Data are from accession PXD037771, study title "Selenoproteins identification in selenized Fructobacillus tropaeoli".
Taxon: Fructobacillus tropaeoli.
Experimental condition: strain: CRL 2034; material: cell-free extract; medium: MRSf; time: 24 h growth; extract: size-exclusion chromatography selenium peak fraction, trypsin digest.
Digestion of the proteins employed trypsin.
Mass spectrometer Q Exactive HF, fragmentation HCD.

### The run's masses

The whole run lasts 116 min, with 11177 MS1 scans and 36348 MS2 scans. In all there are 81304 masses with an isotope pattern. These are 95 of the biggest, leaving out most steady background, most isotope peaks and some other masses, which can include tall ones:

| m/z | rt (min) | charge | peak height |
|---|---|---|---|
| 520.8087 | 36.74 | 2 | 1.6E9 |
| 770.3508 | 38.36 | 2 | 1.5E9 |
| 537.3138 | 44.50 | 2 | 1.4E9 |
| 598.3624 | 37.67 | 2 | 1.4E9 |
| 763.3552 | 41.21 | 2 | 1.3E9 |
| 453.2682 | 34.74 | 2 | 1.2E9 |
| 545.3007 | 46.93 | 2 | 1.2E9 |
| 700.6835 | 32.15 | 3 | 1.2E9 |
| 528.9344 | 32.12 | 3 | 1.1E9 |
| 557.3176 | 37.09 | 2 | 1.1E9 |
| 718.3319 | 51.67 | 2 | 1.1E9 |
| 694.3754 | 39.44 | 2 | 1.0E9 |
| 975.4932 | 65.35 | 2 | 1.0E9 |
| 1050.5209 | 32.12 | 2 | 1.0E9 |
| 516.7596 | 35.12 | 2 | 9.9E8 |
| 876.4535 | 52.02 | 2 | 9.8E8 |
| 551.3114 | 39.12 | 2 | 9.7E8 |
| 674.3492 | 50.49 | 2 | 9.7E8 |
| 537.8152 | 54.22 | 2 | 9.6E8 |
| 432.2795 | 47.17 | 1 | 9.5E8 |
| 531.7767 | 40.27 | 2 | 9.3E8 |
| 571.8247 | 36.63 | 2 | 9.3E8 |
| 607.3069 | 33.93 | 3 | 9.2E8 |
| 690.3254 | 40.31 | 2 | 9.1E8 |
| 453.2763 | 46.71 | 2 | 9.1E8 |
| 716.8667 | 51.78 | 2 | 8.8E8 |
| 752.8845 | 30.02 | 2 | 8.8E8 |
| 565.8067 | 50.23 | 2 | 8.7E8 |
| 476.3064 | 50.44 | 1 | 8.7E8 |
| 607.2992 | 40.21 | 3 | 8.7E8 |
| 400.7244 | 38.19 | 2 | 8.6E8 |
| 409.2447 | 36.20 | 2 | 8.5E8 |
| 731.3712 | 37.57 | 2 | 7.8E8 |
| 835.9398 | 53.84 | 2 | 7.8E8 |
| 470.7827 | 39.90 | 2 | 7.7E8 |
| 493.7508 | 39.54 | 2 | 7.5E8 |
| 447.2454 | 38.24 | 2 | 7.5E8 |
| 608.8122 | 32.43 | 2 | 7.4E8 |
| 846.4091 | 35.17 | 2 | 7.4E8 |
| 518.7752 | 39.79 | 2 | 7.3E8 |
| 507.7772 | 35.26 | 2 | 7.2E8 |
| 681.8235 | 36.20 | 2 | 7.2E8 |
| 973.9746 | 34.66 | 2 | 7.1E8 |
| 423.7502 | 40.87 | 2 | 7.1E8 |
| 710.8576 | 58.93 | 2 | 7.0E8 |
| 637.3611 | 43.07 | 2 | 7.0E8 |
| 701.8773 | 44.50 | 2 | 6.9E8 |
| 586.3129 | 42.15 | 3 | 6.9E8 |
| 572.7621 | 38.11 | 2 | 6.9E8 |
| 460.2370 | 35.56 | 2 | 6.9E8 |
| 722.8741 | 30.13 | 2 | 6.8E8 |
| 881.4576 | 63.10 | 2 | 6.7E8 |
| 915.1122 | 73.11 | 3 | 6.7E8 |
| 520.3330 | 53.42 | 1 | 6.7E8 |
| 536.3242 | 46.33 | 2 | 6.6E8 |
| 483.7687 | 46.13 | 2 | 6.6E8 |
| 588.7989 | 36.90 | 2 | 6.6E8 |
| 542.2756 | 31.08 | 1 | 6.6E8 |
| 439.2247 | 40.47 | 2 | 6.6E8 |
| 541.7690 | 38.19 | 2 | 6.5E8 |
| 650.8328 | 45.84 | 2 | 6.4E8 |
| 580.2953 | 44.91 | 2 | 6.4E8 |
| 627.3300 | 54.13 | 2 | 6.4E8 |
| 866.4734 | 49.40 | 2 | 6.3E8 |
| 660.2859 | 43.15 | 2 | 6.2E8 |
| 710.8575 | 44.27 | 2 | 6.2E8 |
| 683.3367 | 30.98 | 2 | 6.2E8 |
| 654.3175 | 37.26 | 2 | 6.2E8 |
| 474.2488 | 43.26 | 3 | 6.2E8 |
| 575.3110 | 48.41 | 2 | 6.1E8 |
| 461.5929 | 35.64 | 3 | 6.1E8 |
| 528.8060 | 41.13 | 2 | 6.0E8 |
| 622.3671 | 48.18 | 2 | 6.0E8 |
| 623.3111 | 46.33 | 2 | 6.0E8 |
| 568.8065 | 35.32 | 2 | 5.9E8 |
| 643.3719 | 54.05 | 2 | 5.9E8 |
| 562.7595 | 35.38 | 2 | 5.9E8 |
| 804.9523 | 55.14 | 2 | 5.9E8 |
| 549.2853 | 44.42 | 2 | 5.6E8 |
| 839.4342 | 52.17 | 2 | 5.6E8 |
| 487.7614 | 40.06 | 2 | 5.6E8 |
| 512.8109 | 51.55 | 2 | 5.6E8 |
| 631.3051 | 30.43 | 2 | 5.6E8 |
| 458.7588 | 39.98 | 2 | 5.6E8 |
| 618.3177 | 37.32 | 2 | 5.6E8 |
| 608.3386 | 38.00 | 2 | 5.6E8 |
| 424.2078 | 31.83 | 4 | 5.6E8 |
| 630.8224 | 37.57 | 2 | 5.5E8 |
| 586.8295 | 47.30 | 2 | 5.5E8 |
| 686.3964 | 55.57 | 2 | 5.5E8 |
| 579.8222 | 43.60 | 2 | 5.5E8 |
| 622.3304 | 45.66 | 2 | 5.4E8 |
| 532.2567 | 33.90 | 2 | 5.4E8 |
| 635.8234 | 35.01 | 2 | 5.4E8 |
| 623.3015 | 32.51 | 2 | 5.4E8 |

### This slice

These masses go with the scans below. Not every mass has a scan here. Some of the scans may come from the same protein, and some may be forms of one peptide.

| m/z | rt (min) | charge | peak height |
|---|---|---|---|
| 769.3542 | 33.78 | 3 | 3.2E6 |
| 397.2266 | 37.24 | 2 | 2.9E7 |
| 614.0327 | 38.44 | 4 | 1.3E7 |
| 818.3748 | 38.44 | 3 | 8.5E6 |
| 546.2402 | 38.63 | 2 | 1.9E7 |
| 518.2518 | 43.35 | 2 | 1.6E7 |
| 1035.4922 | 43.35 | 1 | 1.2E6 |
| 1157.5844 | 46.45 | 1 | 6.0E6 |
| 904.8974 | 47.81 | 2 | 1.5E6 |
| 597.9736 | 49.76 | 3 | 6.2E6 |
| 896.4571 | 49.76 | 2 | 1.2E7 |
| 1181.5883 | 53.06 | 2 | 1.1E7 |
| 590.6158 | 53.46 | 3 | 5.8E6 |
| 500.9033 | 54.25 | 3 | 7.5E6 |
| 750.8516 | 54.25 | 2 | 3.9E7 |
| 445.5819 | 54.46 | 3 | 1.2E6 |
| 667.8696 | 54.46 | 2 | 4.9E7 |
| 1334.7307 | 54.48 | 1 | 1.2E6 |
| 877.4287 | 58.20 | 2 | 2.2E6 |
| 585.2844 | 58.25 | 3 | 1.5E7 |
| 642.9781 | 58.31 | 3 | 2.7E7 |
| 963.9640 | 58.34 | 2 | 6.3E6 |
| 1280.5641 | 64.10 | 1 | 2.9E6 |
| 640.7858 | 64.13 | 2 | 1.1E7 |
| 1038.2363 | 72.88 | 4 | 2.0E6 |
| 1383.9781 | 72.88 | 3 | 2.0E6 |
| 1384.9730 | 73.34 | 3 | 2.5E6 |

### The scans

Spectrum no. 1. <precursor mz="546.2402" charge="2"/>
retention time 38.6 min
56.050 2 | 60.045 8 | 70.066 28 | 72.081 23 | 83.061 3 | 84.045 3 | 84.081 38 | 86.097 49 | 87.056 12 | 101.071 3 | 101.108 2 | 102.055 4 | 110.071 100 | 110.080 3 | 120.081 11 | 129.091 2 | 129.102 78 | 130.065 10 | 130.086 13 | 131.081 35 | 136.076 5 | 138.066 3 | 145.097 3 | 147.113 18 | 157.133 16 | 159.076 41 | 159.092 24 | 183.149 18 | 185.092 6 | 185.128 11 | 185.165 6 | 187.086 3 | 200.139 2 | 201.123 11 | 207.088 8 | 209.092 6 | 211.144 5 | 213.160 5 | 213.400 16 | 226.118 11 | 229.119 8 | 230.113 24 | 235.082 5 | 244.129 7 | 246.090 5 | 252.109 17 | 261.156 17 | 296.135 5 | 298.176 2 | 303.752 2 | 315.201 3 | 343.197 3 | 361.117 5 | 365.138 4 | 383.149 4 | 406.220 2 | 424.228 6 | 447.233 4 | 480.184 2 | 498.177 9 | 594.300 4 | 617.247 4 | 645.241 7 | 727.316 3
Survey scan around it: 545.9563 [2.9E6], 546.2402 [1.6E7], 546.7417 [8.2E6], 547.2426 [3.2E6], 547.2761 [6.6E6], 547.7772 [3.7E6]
Rank 1: HNMDFWNK, probability 99%
From: Iron dependent peroxidase (FTRO_0030320, A0A3F3H2A7)
Peak labels:
mz,ion
147.113,y1
261.156,y2
447.233,y3
594.300,y4
252.109,b2
383.149,b3
498.177,b4
645.241,b5
129.102,y1-18
130.086,y1-17
244.129,y2-17
235.082,b2-17
365.138,b3-18
617.247,a5
361.117,int NMD
84.081,immonium K-17
87.056,immonium N
101.108,immonium K
110.071,immonium H
120.081,immonium F
159.092,immonium W

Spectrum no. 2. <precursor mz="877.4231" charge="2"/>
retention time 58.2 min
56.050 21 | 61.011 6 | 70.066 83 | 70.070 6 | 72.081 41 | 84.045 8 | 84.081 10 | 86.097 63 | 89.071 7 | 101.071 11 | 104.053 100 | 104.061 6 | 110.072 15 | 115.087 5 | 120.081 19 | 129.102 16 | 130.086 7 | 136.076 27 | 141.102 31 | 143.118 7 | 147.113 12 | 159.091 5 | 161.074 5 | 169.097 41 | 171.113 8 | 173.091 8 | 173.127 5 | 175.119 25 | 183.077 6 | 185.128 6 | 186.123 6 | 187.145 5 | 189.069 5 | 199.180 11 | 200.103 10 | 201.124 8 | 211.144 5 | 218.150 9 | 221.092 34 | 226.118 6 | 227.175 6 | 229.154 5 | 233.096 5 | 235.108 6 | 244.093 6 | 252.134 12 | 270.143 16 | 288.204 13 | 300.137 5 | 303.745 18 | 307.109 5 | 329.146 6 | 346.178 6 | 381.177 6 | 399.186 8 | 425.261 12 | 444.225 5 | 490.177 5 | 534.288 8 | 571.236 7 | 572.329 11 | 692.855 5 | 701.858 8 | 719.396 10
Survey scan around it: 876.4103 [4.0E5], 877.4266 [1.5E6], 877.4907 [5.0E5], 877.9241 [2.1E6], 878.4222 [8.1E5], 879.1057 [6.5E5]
Rank 1: YGMPATEGDIFFHIR, probability 99%
From: Iron dependent peroxidase (FTRO_0030320, A0A3F3H2A7)
Peak labels:
mz,ion
175.119,y1
288.204,y2
425.261,y3
572.329,y4
719.396,y5
701.858,y12(2+)
221.092,b2
692.855,y12-18(2+)
141.102,int PA-28
161.074,int GM-28
169.097,int PA
173.091,int AT
189.069,int GM
252.134,int PAT-18
270.143,int PAT
300.137,int MPA
399.186,int PATE
571.236,int PATEGD
70.066,immonium P
84.045,immonium E-18
86.097,immonium L/I
104.053,immonium M
110.072,immonium H
120.081,immonium F
136.076,immonium Y

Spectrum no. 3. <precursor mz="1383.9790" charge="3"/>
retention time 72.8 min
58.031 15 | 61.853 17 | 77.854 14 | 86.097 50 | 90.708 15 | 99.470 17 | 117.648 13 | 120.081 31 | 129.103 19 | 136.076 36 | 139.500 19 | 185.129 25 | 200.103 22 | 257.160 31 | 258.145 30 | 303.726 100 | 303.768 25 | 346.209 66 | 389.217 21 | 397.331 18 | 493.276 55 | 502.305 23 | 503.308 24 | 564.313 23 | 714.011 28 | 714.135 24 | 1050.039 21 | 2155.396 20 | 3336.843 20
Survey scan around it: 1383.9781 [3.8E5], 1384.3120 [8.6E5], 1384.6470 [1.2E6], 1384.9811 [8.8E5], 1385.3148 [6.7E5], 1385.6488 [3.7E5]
Rank 1: AIIGFIDGTEAPAPEDSADYALIGDEDAAFENGSYAFAQK, probability 60%; other, probability 40%
From: Iron dependent peroxidase (FTRO_0030320, A0A3F3H2A7), if the peptide is right
Peak labels:
mz,ion
346.209,y3
493.276,y4
564.313,y5
185.129,b2
502.305,b5
129.103,y1-18
257.160,y2-18
258.145,y2-17
200.103,int AQ
86.097,immonium L/I
120.081,immonium F
136.076,immonium Y

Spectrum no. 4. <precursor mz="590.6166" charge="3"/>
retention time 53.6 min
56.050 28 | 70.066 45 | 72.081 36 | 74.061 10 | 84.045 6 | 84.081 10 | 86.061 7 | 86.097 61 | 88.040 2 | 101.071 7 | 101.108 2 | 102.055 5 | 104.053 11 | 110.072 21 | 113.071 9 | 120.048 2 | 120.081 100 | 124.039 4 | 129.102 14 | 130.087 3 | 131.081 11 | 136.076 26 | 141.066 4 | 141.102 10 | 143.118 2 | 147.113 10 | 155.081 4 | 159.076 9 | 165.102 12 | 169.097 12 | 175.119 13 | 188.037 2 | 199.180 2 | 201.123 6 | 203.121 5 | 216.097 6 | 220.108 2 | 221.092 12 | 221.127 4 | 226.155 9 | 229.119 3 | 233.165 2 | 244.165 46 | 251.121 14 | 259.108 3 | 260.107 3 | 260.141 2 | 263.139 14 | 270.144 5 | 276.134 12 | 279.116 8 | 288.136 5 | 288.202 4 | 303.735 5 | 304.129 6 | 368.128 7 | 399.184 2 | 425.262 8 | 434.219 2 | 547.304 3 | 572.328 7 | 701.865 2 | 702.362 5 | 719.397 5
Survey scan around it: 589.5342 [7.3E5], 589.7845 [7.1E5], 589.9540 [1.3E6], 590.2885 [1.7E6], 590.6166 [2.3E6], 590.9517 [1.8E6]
Relative to scan 2, the neutral mass is about 16.00 Da heavier. Shared peaks include that scan's b2, y1, y2, y3, y4, y5 and y12(2+).
Rank 1: YGM[Oxidation]PATEGDIFFHIR, probability 99%
From: Iron dependent peroxidase (FTRO_0030320, A0A3F3H2A7)
Peak labels:
mz,ion
175.119,y1
288.202,y2
425.262,y3
572.328,y4
719.397,y5
701.865,y12(2+)
221.092,b2
368.128,b3
304.129,b3-64
141.102,int PA-28
169.097,int PA
201.123,int DI-28
229.119,int DI
270.144,int PAT
399.184,int PATE
70.066,immonium P
74.061,immonium T
84.045,immonium E-18
86.097,immonium L/I
88.040,immonium D
102.055,immonium E
104.053,immonium M
110.072,immonium H
120.081,immonium F
136.076,immonium Y

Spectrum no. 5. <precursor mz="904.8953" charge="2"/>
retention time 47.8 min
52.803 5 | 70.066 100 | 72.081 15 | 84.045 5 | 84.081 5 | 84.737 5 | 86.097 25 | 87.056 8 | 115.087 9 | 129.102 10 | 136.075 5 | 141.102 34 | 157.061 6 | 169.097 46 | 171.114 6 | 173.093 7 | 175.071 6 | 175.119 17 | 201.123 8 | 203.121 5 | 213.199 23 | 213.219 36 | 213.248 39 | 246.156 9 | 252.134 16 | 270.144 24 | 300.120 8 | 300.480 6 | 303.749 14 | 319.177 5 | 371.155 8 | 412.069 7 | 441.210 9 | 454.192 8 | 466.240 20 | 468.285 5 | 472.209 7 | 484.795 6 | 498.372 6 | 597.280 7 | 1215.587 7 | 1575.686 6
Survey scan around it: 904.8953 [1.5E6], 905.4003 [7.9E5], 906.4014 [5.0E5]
Rank 1: SDPATGNTGTYFMGYAR, probability 85%; other, probability 15%
From: Iron dependent peroxidase (FTRO_0030320, A0A3F3H2A7)
Peak labels:
mz,ion
175.119,y1
246.156,y2
466.240,y4
597.280,y5
300.120,b3
371.155,b4
472.209,b5
454.192,b5-18
175.071,a2
252.134,int PAT-18
270.144,int PAT
441.210,int PATGN
70.066,immonium P
87.056,immonium N
136.075,immonium Y

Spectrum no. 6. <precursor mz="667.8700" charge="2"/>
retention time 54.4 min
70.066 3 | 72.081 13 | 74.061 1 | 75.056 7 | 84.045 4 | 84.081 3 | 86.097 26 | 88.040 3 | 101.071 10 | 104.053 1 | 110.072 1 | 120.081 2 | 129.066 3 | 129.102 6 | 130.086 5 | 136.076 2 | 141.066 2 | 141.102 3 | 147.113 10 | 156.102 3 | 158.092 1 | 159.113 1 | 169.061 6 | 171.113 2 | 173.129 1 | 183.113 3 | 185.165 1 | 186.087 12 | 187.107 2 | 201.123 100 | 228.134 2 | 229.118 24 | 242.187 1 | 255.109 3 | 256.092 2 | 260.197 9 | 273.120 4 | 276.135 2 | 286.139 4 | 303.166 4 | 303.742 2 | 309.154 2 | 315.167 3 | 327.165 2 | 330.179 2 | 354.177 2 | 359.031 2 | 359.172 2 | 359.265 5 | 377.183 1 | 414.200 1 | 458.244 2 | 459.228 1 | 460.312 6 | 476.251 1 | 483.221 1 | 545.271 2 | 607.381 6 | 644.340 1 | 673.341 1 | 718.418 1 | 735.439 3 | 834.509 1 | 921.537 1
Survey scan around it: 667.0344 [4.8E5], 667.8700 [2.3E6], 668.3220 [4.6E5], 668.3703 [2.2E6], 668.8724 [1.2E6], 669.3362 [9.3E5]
Rank 1: DIGQSVQFTVLK, probability 99%
From: Iron dependent peroxidase (FTRO_0030320, A0A3F3H2A7)
Peak labels:
mz,ion
147.113,y1
260.197,y2
359.265,y3
460.312,y4
607.381,y5
735.439,y6
834.509,y7
921.537,y8
229.118,b2
286.139,b3
414.200,b4
129.102,y1-18
130.086,y1-17
242.187,y2-18
718.418,y6-17
483.221,b5-18
88.040,a1
201.123,a2
158.092,int GQ-28
159.113,int SV-28
171.113,int IG
186.087,int GQ
187.107,int SV
228.134,int VQ
255.109,int GQS-18
273.120,int GQS
276.135,int QF
315.167,int QSV
359.172,int QFT-18
377.183,int QFT
476.251,int VQFT
72.081,immonium V
74.061,immonium T
84.045,immonium Q-17
84.081,immonium K-17
86.097,immonium L/I
101.071,immonium Q
120.081,immonium F

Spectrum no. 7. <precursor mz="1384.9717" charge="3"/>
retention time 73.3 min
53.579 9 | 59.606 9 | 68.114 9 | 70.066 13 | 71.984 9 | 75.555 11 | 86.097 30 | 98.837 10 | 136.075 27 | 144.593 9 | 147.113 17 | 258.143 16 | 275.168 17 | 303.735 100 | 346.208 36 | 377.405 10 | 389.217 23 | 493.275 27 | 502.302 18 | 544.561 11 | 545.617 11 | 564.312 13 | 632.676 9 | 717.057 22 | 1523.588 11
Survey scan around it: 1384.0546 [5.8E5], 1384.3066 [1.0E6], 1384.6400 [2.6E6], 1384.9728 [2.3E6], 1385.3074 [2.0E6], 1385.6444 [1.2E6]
Rank 1: AIIGFIDGTEAPAPEDSADYALIGDEDAAFEN[Deamidated]GSYAFAQK selected as M+2, probability 60%; other, probability 40%
From: Iron dependent peroxidase (FTRO_0030320, A0A3F3H2A7), if the peptide is right
Peak labels:
mz,ion
147.113,y1
275.168,y2
346.208,y3
493.275,y4
564.312,y5
502.302,b5
258.143,y2-17
70.066,immonium P
86.097,immonium L/I
136.075,immonium Y

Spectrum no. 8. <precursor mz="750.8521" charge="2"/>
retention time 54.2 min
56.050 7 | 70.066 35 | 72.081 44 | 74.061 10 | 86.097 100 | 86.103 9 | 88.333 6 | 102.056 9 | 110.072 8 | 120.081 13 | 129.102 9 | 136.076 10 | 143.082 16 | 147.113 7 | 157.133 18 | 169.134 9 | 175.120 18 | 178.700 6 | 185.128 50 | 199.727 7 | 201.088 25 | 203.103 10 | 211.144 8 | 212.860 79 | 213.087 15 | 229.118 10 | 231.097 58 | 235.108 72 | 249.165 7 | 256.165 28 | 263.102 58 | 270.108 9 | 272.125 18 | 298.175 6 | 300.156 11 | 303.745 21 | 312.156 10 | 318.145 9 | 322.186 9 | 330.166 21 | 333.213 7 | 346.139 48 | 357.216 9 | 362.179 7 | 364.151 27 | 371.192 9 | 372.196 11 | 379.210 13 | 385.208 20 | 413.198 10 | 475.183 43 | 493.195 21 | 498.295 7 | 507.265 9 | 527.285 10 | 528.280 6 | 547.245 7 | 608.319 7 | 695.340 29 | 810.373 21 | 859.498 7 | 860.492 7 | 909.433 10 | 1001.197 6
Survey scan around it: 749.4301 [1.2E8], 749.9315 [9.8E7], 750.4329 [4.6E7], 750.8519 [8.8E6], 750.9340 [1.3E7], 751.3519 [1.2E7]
Rank 1: DFTEVVDSTQGFR, probability 99%
From: Iron dependent peroxidase (FTRO_0030320, A0A3F3H2A7)
Peak labels:
mz,ion
175.120,y1
322.186,y2
379.210,y3
507.265,y4
608.319,y5
695.340,y6
810.373,y7
909.433,y8
263.102,b2
364.151,b3
493.195,b4
362.179,y3-17
346.139,b3-18
475.183,b4-18
235.108,a2
312.156,int TEV-18
330.166,int TEV
72.081,immonium V
74.061,immonium T
102.056,immonium E
120.081,immonium F

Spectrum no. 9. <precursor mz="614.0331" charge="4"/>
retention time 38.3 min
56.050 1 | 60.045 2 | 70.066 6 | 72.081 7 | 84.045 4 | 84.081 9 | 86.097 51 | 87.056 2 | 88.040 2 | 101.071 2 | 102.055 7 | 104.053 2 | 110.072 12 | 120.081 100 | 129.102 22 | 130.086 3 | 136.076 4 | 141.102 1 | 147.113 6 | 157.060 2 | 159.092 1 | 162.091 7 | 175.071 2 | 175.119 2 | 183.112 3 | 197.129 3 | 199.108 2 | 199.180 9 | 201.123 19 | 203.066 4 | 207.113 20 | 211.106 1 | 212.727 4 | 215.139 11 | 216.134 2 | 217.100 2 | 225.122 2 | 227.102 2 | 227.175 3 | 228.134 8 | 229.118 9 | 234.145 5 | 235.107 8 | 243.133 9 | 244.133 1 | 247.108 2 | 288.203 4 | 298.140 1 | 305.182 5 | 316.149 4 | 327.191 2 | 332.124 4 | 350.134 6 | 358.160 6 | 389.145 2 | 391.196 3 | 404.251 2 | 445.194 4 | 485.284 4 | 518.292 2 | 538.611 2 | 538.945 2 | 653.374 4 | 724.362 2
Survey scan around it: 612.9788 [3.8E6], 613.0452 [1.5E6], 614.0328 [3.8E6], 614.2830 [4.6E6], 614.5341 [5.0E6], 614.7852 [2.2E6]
Rank 1: FSDLELEDDEKYENAHNVASK, probability 90%
From: Iron dependent peroxidase (FTRO_0030320, A0A3F3H2A7)
Peak labels:
mz,ion
147.113,y1
234.145,y2
305.182,y3
404.251,y4
518.292,y5
235.107,b2
350.134,b3
129.102,y1-18
130.086,y1-17
216.134,y2-18
217.100,b2-18
332.124,b3-18
207.113,a2
175.071,int SD-28
201.123,int DL-28
203.066,int SD
215.139,int LE-28
225.122,int LE-18
229.118,int DL
243.133,int LE
298.140,int SDL-18
316.149,int SDL
358.160,int DLE
445.194,int SDLE
60.045,immonium S
72.081,immonium V
84.045,immonium E-18
84.081,immonium K-17
86.097,immonium L/I
87.056,immonium N
88.040,immonium D
102.055,immonium E
110.072,immonium H
120.081,immonium F
136.076,immonium Y

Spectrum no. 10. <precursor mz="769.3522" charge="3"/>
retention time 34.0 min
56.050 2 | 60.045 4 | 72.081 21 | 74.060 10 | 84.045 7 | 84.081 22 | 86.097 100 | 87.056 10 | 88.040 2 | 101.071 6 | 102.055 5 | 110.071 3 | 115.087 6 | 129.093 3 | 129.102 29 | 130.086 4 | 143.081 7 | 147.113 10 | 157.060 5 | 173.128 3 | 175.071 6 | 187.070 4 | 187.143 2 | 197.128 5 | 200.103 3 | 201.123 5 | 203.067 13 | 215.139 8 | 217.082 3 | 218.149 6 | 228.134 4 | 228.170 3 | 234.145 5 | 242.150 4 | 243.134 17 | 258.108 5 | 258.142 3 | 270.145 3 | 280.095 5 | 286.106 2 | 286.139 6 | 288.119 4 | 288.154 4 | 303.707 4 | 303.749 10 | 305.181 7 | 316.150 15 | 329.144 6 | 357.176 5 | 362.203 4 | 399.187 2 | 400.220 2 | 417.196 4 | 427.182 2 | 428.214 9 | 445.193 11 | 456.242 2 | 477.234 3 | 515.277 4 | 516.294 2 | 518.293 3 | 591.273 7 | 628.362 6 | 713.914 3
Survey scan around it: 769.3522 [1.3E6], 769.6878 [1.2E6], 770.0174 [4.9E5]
Relative to scan 9, this peptide measures about 147.07 Da lighter. The peaks in common include that scan's y1, y2, y3 and y5. Shifted by that mass: that scan's b3 to 203.067 (b2 here).
Rank 1: SDLELEDDEKYENAHNVASK, probability 90%
From: Iron dependent peroxidase (FTRO_0030320, A0A3F3H2A7)
Peak labels:
mz,ion
147.113,y1
74.060,y1(2+)
234.145,y2
305.181,y3
518.293,y5
203.067,b2
316.150,b3
445.193,b4
129.102,y1-18
130.086,y1-17
427.182,b4-18
60.045,a1
175.071,a2
288.154,a3
417.196,a4
215.139,int LE-28
243.134,int LE
72.081,immonium V
84.045,immonium E-18
84.081,immonium K-17
86.097,immonium L/I
87.056,immonium N
88.040,immonium D
102.055,immonium E
110.071,immonium H

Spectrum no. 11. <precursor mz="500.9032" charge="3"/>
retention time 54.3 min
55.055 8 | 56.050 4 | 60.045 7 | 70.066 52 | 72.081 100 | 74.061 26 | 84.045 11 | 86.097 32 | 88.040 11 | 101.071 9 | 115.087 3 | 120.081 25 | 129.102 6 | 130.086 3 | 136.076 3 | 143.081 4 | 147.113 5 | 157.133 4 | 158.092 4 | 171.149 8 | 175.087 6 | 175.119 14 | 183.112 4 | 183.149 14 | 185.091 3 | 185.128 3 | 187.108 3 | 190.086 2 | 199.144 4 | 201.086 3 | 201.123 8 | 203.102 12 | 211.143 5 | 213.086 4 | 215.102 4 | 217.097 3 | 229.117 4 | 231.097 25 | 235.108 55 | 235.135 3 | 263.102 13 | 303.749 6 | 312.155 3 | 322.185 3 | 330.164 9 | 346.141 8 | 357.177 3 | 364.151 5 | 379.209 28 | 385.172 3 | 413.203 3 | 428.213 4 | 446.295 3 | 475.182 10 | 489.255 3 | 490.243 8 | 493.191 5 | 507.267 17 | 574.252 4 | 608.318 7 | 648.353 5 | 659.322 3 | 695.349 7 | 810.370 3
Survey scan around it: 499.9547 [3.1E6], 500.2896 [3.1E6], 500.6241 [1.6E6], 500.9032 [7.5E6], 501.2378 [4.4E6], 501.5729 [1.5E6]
Same neutral mass as scan 8, in a different charge state and at about the same time. Shared peaks include scan 8's b4, y1, y2, y3, y4, y5, y6 and y7.
Rank 1: DFTEVVDSTQGFR, probability 99%
From: Iron dependent peroxidase (FTRO_0030320, A0A3F3H2A7)
Peak labels:
mz,ion
175.119,y1
322.185,y2
379.209,y3
507.267,y4
608.318,y5
695.349,y6
810.370,y7
263.102,b2
364.151,b3
493.191,b4
158.092,y1-17
489.255,y4-18
490.243,y4-17
346.141,b3-18
475.182,b4-18
574.252,b5-18
88.040,a1
235.108,a2
171.149,int VV-28
187.108,int VD-28
199.144,int VV
201.123,int EV-28
203.102,int TE-28
213.086,int TE-18
215.102,int VD
229.117,int EV
231.097,int TE
312.155,int TEV-18
330.164,int TEV
60.045,immonium S
72.081,immonium V
74.061,immonium T
84.045,immonium E-18
101.071,immonium Q
120.081,immonium F

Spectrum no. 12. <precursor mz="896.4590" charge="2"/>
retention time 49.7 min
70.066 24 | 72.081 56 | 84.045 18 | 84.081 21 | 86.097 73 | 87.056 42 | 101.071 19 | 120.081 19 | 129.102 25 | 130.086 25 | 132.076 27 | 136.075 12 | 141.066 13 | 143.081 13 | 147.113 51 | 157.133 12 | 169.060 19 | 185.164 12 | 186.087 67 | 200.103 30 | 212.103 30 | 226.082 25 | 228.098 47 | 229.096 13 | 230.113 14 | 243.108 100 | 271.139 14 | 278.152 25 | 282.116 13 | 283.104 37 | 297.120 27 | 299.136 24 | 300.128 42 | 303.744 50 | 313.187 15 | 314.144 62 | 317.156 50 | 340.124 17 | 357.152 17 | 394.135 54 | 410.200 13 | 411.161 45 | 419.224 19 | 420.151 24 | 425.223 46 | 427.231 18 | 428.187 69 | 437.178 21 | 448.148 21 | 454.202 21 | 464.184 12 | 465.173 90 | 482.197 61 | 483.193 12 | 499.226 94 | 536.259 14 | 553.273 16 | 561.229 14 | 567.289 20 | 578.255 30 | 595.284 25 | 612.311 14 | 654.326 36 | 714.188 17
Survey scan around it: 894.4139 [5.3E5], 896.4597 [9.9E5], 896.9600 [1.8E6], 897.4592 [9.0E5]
Rank 1: ANNQAIVVEAQTQFMK, probability 99%
From: Iron dependent peroxidase (FTRO_0030320, A0A3F3H2A7)
Peak labels:
mz,ion
147.113,y1
278.152,y2
425.223,y3
553.273,y4
654.326,y5
186.087,b2
300.128,b3
428.187,b4
499.226,b5
612.311,b6
129.102,y1-18
130.086,y1-17
536.259,y4-17
169.060,b2-17
282.116,b3-18
283.104,b3-17
411.161,b4-17
482.197,b5-17
595.284,b6-17
200.103,int QA
212.103,int QT-18
230.113,int QT
243.108,int NQ
313.187,int QAI
314.144,int NQA
357.152,int NNQ
427.231,int NQAI
72.081,immonium V
84.045,immonium E-18
84.081,immonium K-17
86.097,immonium L/I
87.056,immonium N
101.071,immonium Q
120.081,immonium F

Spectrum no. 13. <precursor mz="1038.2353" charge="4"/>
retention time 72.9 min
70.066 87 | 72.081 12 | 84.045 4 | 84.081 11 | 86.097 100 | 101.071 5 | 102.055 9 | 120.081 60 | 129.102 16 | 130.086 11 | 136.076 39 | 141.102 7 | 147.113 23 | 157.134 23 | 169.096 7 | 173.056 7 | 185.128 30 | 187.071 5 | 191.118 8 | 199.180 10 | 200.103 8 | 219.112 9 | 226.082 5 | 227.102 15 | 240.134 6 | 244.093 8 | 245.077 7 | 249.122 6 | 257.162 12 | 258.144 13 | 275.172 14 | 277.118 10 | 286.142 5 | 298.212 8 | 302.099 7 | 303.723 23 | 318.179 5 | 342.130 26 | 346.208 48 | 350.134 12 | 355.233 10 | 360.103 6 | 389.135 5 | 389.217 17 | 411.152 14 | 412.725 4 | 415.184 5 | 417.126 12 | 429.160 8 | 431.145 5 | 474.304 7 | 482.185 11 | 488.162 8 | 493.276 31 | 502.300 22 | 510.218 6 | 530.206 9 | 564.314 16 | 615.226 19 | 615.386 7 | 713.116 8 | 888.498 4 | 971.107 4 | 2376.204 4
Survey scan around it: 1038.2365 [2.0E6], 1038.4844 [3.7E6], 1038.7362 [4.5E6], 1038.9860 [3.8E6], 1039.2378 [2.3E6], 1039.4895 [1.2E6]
Rank 1: AIIGFIDGTEAPAPEDSADYALIGDEDAAFENGSYAFAQK, probability 90%
From: Iron dependent peroxidase (FTRO_0030320, A0A3F3H2A7)
Peak labels:
mz,ion
147.113,y1
275.172,y2
346.208,y3
493.276,y4
564.314,y5
185.128,b2
298.212,b3
355.233,b4
502.300,b5
615.386,b6
129.102,y1-18
130.086,y1-17
257.162,y2-18
258.144,y2-17
157.134,a2
474.304,a5
141.102,int AP-28
169.096,int AP
173.056,int DG
187.071,int AD
191.118,int AF-28
200.103,int AQ
219.112,int AF
226.082,int EN-18
227.102,int PE
240.134,int APA
244.093,int EN
245.077,int ED
249.122,int FE-28
277.118,int FE
286.142,int IDG
302.099,int GDE
318.179,int IGF
342.130,int PED
350.134,int ADY
360.103,int DED
415.184,int IGDE
417.126,int GDED
429.160,int PEDS
510.218,int PAPED
615.226,int PEDSAD
70.066,immonium P
84.045,immonium E-18
84.081,immonium K-17
86.097,immonium L/I
101.071,immonium Q
102.055,immonium E
120.081,immonium F
136.076,immonium Y

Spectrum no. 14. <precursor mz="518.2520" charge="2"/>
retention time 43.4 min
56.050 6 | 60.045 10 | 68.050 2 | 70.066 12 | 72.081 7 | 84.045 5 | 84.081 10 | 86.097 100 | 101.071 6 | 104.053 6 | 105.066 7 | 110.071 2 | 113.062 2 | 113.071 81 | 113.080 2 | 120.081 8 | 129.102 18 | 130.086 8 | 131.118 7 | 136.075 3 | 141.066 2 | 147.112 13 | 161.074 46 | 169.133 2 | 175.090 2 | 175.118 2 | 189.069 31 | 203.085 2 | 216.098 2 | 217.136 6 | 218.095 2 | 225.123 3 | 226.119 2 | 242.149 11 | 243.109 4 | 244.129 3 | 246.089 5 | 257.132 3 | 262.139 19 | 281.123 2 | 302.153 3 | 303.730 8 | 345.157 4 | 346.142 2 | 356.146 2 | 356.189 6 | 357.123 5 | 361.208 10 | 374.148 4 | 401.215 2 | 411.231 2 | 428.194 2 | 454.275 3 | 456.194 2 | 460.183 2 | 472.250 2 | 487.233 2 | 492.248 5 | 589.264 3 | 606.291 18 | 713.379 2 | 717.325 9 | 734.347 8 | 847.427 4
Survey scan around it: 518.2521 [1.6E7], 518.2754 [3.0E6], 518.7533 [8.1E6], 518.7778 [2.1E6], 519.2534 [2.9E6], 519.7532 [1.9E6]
Rank 1: GMLQNMVDK, probability 99%
From: Iron dependent peroxidase (FTRO_0030320, A0A3F3H2A7)
Peak labels:
mz,ion
147.112,y1
262.139,y2
361.208,y3
492.248,y4
606.291,y5
734.347,y6
847.427,y7
189.069,b2
302.153,b3
129.102,y1-18
130.086,y1-17
244.129,y2-18
589.264,y5-17
717.325,y6-17
161.074,a2
218.095,int NM-28
242.149,int LQ
243.109,int QN
246.089,int NM
345.157,int NMV
346.142,int MVD
356.189,int LQN
374.148,int QNM
460.183,int NMVD
487.233,int MLQN
72.081,immonium V
84.045,immonium Q-17
84.081,immonium K-17
86.097,immonium L/I
101.071,immonium Q
104.053,immonium M

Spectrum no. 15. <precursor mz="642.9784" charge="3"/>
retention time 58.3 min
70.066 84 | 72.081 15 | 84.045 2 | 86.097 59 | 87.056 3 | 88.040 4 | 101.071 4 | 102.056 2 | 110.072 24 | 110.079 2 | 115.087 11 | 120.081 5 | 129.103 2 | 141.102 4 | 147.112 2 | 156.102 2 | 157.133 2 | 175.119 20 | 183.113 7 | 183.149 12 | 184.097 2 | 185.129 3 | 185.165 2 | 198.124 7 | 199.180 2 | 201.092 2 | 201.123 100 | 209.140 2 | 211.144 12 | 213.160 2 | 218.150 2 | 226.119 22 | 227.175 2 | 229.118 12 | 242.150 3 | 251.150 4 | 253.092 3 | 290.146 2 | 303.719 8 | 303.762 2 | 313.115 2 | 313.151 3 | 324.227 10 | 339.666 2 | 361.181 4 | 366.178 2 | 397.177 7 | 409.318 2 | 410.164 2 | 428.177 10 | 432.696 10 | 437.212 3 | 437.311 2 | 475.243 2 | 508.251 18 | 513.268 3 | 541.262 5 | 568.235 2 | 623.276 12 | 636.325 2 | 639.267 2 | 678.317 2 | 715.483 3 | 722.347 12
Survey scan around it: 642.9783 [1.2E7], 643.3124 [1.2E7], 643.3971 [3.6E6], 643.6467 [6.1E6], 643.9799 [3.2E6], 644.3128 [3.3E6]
Rank 1: DLPQSDLHDAIVDFADR, probability 99%
From: Iron dependent peroxidase (FTRO_0030320, A0A3F3H2A7)
Peak labels:
mz,ion
175.119,y1
290.146,y2
361.181,y3
508.251,y4
623.276,y5
722.347,y6
636.325,y11(2+)
229.118,b2
541.262,b5
639.267,b6-17
88.040,a1
201.123,a2
513.268,a5
157.133,int AI-28
183.149,int LP-28
185.129,int AI
185.165,int IV-28
198.124,int PQ-28
211.144,int LP
213.160,int IV
226.119,int PQ
251.150,int LH
253.092,int HD
313.151,int PQS
366.178,int DLH
428.177,int PQSD
437.212,int LHDA
678.317,int PQSDLH
70.066,immonium P
72.081,immonium V
84.045,immonium Q-17
86.097,immonium L/I
101.071,immonium Q
110.072,immonium H
120.081,immonium F

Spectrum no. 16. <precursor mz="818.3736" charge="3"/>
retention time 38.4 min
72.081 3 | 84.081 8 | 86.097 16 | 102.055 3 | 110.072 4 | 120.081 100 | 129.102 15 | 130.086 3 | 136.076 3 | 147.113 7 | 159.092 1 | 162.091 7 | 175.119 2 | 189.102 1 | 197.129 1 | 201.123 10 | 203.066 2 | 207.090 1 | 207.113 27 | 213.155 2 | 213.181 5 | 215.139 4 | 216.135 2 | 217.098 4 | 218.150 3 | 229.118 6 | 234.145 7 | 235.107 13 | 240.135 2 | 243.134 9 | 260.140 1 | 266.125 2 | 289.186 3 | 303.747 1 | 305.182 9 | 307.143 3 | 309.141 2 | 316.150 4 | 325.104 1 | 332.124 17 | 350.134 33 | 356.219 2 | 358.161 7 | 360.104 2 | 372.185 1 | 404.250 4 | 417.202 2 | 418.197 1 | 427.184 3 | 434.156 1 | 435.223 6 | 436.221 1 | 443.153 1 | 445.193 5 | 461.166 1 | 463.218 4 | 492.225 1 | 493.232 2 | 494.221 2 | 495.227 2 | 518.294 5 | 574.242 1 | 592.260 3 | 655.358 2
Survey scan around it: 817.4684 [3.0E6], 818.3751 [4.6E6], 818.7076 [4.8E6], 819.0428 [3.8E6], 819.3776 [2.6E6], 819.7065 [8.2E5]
Same neutral mass as scan 9, in a different charge state and at about the same time. Recurring here: that scan's b2, b3, y1, y2, y3, y4 and y5.
Rank 1: FSDLELEDDEKYENAHNVASK, probability 99%
From: Iron dependent peroxidase (FTRO_0030320, A0A3F3H2A7)
Peak labels:
mz,ion
147.113,y1
234.145,y2
305.182,y3
404.250,y4
518.294,y5
655.358,y6
235.107,b2
350.134,b3
463.218,b4
592.260,b5
129.102,y1-18
130.086,y1-17
216.135,y2-18
217.098,b2-18
332.124,b3-18
207.113,a2
435.223,a4
201.123,int DL-28
203.066,int SD
215.139,int LE-28
229.118,int DL
243.134,int LE
316.150,int SDL
356.219,int LEL
358.161,int DLE
360.104,int EDD
372.185,int NVAS
445.193,int SDLE
72.081,immonium V
84.081,immonium K-17
86.097,immonium L/I
102.055,immonium E
110.072,immonium H
120.081,immonium F
136.076,immonium Y

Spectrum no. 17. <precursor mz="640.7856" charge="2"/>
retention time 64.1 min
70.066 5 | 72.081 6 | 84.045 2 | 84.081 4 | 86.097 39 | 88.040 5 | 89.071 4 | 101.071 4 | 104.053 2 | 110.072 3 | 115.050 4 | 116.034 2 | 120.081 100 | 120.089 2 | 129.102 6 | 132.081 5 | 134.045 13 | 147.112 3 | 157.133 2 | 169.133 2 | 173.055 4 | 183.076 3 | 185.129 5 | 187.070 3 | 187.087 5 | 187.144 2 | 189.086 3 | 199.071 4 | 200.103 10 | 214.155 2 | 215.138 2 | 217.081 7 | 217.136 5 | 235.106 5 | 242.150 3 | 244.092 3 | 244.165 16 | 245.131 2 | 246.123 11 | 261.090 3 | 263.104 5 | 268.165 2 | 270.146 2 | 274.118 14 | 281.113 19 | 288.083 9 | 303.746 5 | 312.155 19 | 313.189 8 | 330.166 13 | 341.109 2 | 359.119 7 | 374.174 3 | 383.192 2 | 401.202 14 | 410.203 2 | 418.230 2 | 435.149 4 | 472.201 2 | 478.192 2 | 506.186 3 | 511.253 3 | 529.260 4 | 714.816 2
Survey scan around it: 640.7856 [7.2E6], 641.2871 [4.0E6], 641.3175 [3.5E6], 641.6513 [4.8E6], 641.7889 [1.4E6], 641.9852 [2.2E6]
Rank 1: DTLAQIADGDFD, probability 99%
From: Iron dependent peroxidase (FTRO_0030320, A0A3F3H2A7)
Peak labels:
mz,ion
134.045,y1
281.113,y2
217.081,b2
330.166,b3
401.202,b4
529.260,b5
116.034,y1-18
263.104,y2-18
435.149,y4-18
199.071,b2-18
312.155,b3-18
383.192,b4-18
511.253,b5-18
88.040,a1
189.086,a2
157.133,int LA-28
173.055,int DG
185.129,int LA
187.070,int AD
187.144,int TL-28
200.103,int AQ
214.155,int QI-28
215.138,int TL
242.150,int QI
244.092,int ADG
288.083,int DGD
313.189,int LAQ
359.119,int ADGD
84.045,immonium Q-17
86.097,immonium L/I
101.071,immonium Q
120.081,immonium F

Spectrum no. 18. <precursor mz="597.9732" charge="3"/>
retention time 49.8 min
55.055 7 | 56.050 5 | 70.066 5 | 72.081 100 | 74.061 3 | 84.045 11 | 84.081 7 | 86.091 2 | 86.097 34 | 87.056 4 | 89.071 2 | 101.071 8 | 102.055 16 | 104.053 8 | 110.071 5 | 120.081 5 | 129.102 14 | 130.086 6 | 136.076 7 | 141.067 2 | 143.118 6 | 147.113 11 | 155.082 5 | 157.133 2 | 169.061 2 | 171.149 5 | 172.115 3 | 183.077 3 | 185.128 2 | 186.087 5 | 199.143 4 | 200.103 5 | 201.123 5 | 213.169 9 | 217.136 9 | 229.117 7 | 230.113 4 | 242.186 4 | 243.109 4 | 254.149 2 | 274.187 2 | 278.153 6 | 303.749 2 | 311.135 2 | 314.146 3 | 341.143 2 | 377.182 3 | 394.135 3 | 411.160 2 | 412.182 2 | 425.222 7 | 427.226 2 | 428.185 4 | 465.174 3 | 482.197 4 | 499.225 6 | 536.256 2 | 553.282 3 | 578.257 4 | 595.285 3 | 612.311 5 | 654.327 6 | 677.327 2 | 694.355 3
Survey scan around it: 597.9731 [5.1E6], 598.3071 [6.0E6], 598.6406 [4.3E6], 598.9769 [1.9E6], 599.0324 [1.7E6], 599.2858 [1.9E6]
Same neutral mass as scan 12, in a different charge state and at about the same time. Recurring here: that scan's b4, b5, b6, y1, y2, y3, y4 and y5.
Rank 1: ANNQAIVVEAQTQFMK, probability 98%
From: Iron dependent peroxidase (FTRO_0030320, A0A3F3H2A7)
Peak labels:
mz,ion
147.113,y1
74.061,y1(2+)
278.153,y2
425.222,y3
553.282,y4
654.327,y5
186.087,b2
428.185,b4
499.225,b5
612.311,b6
129.102,y1-18
130.086,y1-17
536.256,y4-17
169.061,b2-17
411.160,b4-17
482.197,b5-17
595.285,b6-17
694.355,b7-17
157.133,int AI-28
171.149,int VV-28
185.128,int AI
199.143,int VV
200.103,int QA
201.123,int VE-28
229.117,int VE
230.113,int QT
243.109,int NQ
314.146,int NQA
377.182,int TQF
72.081,immonium V
84.045,immonium E-18
84.081,immonium K-17
86.097,immonium L/I
87.056,immonium N
101.071,immonium Q
102.055,immonium E
104.053,immonium M
120.081,immonium F

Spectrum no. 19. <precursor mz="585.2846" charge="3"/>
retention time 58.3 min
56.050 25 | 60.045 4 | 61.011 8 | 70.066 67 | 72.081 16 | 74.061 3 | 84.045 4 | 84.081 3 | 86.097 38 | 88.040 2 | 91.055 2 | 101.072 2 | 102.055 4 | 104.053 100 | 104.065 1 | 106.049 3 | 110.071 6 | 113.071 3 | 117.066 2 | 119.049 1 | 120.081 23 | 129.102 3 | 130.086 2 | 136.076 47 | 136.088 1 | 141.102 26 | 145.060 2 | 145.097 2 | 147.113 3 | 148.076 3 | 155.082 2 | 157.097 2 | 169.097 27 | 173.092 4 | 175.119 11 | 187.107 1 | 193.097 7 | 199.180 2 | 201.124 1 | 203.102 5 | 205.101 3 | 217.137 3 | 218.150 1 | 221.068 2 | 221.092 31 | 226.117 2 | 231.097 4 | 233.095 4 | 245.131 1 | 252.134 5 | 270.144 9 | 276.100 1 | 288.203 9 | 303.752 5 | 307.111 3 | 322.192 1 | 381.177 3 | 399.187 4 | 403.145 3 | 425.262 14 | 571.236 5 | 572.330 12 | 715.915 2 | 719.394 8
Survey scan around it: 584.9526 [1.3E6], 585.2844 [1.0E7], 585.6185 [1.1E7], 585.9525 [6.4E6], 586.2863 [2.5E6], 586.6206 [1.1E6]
Same neutral mass as scan 2, at another charge and at about the same time. Shared peaks include scan 2's b2, y1, y2, y3, y4 and y5.
Rank 1: YGMPATEGDIFFHIR, probability 90%
From: Iron dependent peroxidase (FTRO_0030320, A0A3F3H2A7)
Peak labels:
mz,ion
175.119,y1
288.203,y2
425.262,y3
572.330,y4
719.394,y5
221.092,b2
193.097,a2
141.102,int PA-28
145.097,int AT-28
155.082,int AT-18
169.097,int PA
173.092,int AT
203.102,int TE-28
231.097,int TE
252.134,int PAT-18
270.144,int PAT
399.187,int PATE
403.145,int TEGD
571.236,int PATEGD
70.066,immonium P
74.061,immonium T
84.045,immonium E-18
86.097,immonium L/I
88.040,immonium D
102.055,immonium E
104.053,immonium M
110.071,immonium H
120.081,immonium F
136.076,immonium Y

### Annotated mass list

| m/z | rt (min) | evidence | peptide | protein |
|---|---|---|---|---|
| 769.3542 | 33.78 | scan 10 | SDLELEDDEKYENAHNVASK | Iron dependent peroxidase (A0A3F3H2A7) |
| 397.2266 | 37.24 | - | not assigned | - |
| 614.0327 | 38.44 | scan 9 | FSDLELEDDEKYENAHNVASK | Iron dependent peroxidase (A0A3F3H2A7) |
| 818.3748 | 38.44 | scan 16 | FSDLELEDDEKYENAHNVASK | Iron dependent peroxidase (A0A3F3H2A7) |
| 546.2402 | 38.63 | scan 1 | HNMDFWNK | Iron dependent peroxidase (A0A3F3H2A7) |
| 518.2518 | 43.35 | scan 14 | GMLQNMVDK | Iron dependent peroxidase (A0A3F3H2A7) |
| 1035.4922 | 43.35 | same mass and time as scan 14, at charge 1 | GMLQNMVDK | Iron dependent peroxidase (A0A3F3H2A7) |
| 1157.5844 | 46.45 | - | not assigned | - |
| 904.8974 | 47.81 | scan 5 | SDPATGNTGTYFMGYAR | Iron dependent peroxidase (A0A3F3H2A7) |
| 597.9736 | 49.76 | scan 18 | ANNQAIVVEAQTQFMK | Iron dependent peroxidase (A0A3F3H2A7) |
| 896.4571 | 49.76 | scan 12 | ANNQAIVVEAQTQFMK | Iron dependent peroxidase (A0A3F3H2A7) |
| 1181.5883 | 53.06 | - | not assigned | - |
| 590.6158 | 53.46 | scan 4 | YGM[Oxidation]PATEGDIFFHIR | Iron dependent peroxidase (A0A3F3H2A7) |
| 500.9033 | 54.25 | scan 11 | DFTEVVDSTQGFR | Iron dependent peroxidase (A0A3F3H2A7) |
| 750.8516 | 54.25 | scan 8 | DFTEVVDSTQGFR | Iron dependent peroxidase (A0A3F3H2A7) |
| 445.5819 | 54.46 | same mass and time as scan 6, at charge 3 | DIGQSVQFTVLK | Iron dependent peroxidase (A0A3F3H2A7) |
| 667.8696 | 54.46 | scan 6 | DIGQSVQFTVLK | Iron dependent peroxidase (A0A3F3H2A7) |
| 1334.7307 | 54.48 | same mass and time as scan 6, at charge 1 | DIGQSVQFTVLK | Iron dependent peroxidase (A0A3F3H2A7) |
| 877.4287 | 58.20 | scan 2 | YGMPATEGDIFFHIR | Iron dependent peroxidase (A0A3F3H2A7) |
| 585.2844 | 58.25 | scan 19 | YGMPATEGDIFFHIR | Iron dependent peroxidase (A0A3F3H2A7) |
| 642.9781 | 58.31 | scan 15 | DLPQSDLHDAIVDFADR | Iron dependent peroxidase (A0A3F3H2A7) |
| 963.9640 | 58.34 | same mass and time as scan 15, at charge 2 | DLPQSDLHDAIVDFADR | Iron dependent peroxidase (A0A3F3H2A7) |
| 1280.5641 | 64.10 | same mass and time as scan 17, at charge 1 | DTLAQIADGDFD | Iron dependent peroxidase (A0A3F3H2A7) |
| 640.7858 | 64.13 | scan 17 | DTLAQIADGDFD | Iron dependent peroxidase (A0A3F3H2A7) |
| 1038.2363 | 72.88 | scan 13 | AIIGFIDGTEAPAPEDSADYALIGDEDAAFENGSYAFAQK | Iron dependent peroxidase (A0A3F3H2A7) |
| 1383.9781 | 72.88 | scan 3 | AIIGFIDGTEAPAPEDSADYALIGDEDAAFENGSYAFAQK (uncertain) | Iron dependent peroxidase (A0A3F3H2A7), if the peptide is right |
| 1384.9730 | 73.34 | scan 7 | AIIGFIDGTEAPAPEDSADYALIGDEDAAFEN[Deamidated]GSYAFAQK selected as M+2 (uncertain) | Iron dependent peroxidase (A0A3F3H2A7), if the peptide is right |

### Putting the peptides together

- Scans 1, 2, 4, 5, 6, 8, 9, 10, 11, 12, 13, 14, 15, 16, 17, 18 and 19: 12 peptides of Iron dependent peroxidase (FTRO_0030320, A0A3F3H2A7). These scans cover residues 14-25, 28-44, 101-131, 135-147, 153-192, 195-202, 217-237, 255-271, 278-286 and 308-319 of its 319 residues. Scans 3 and 7 may belong here too.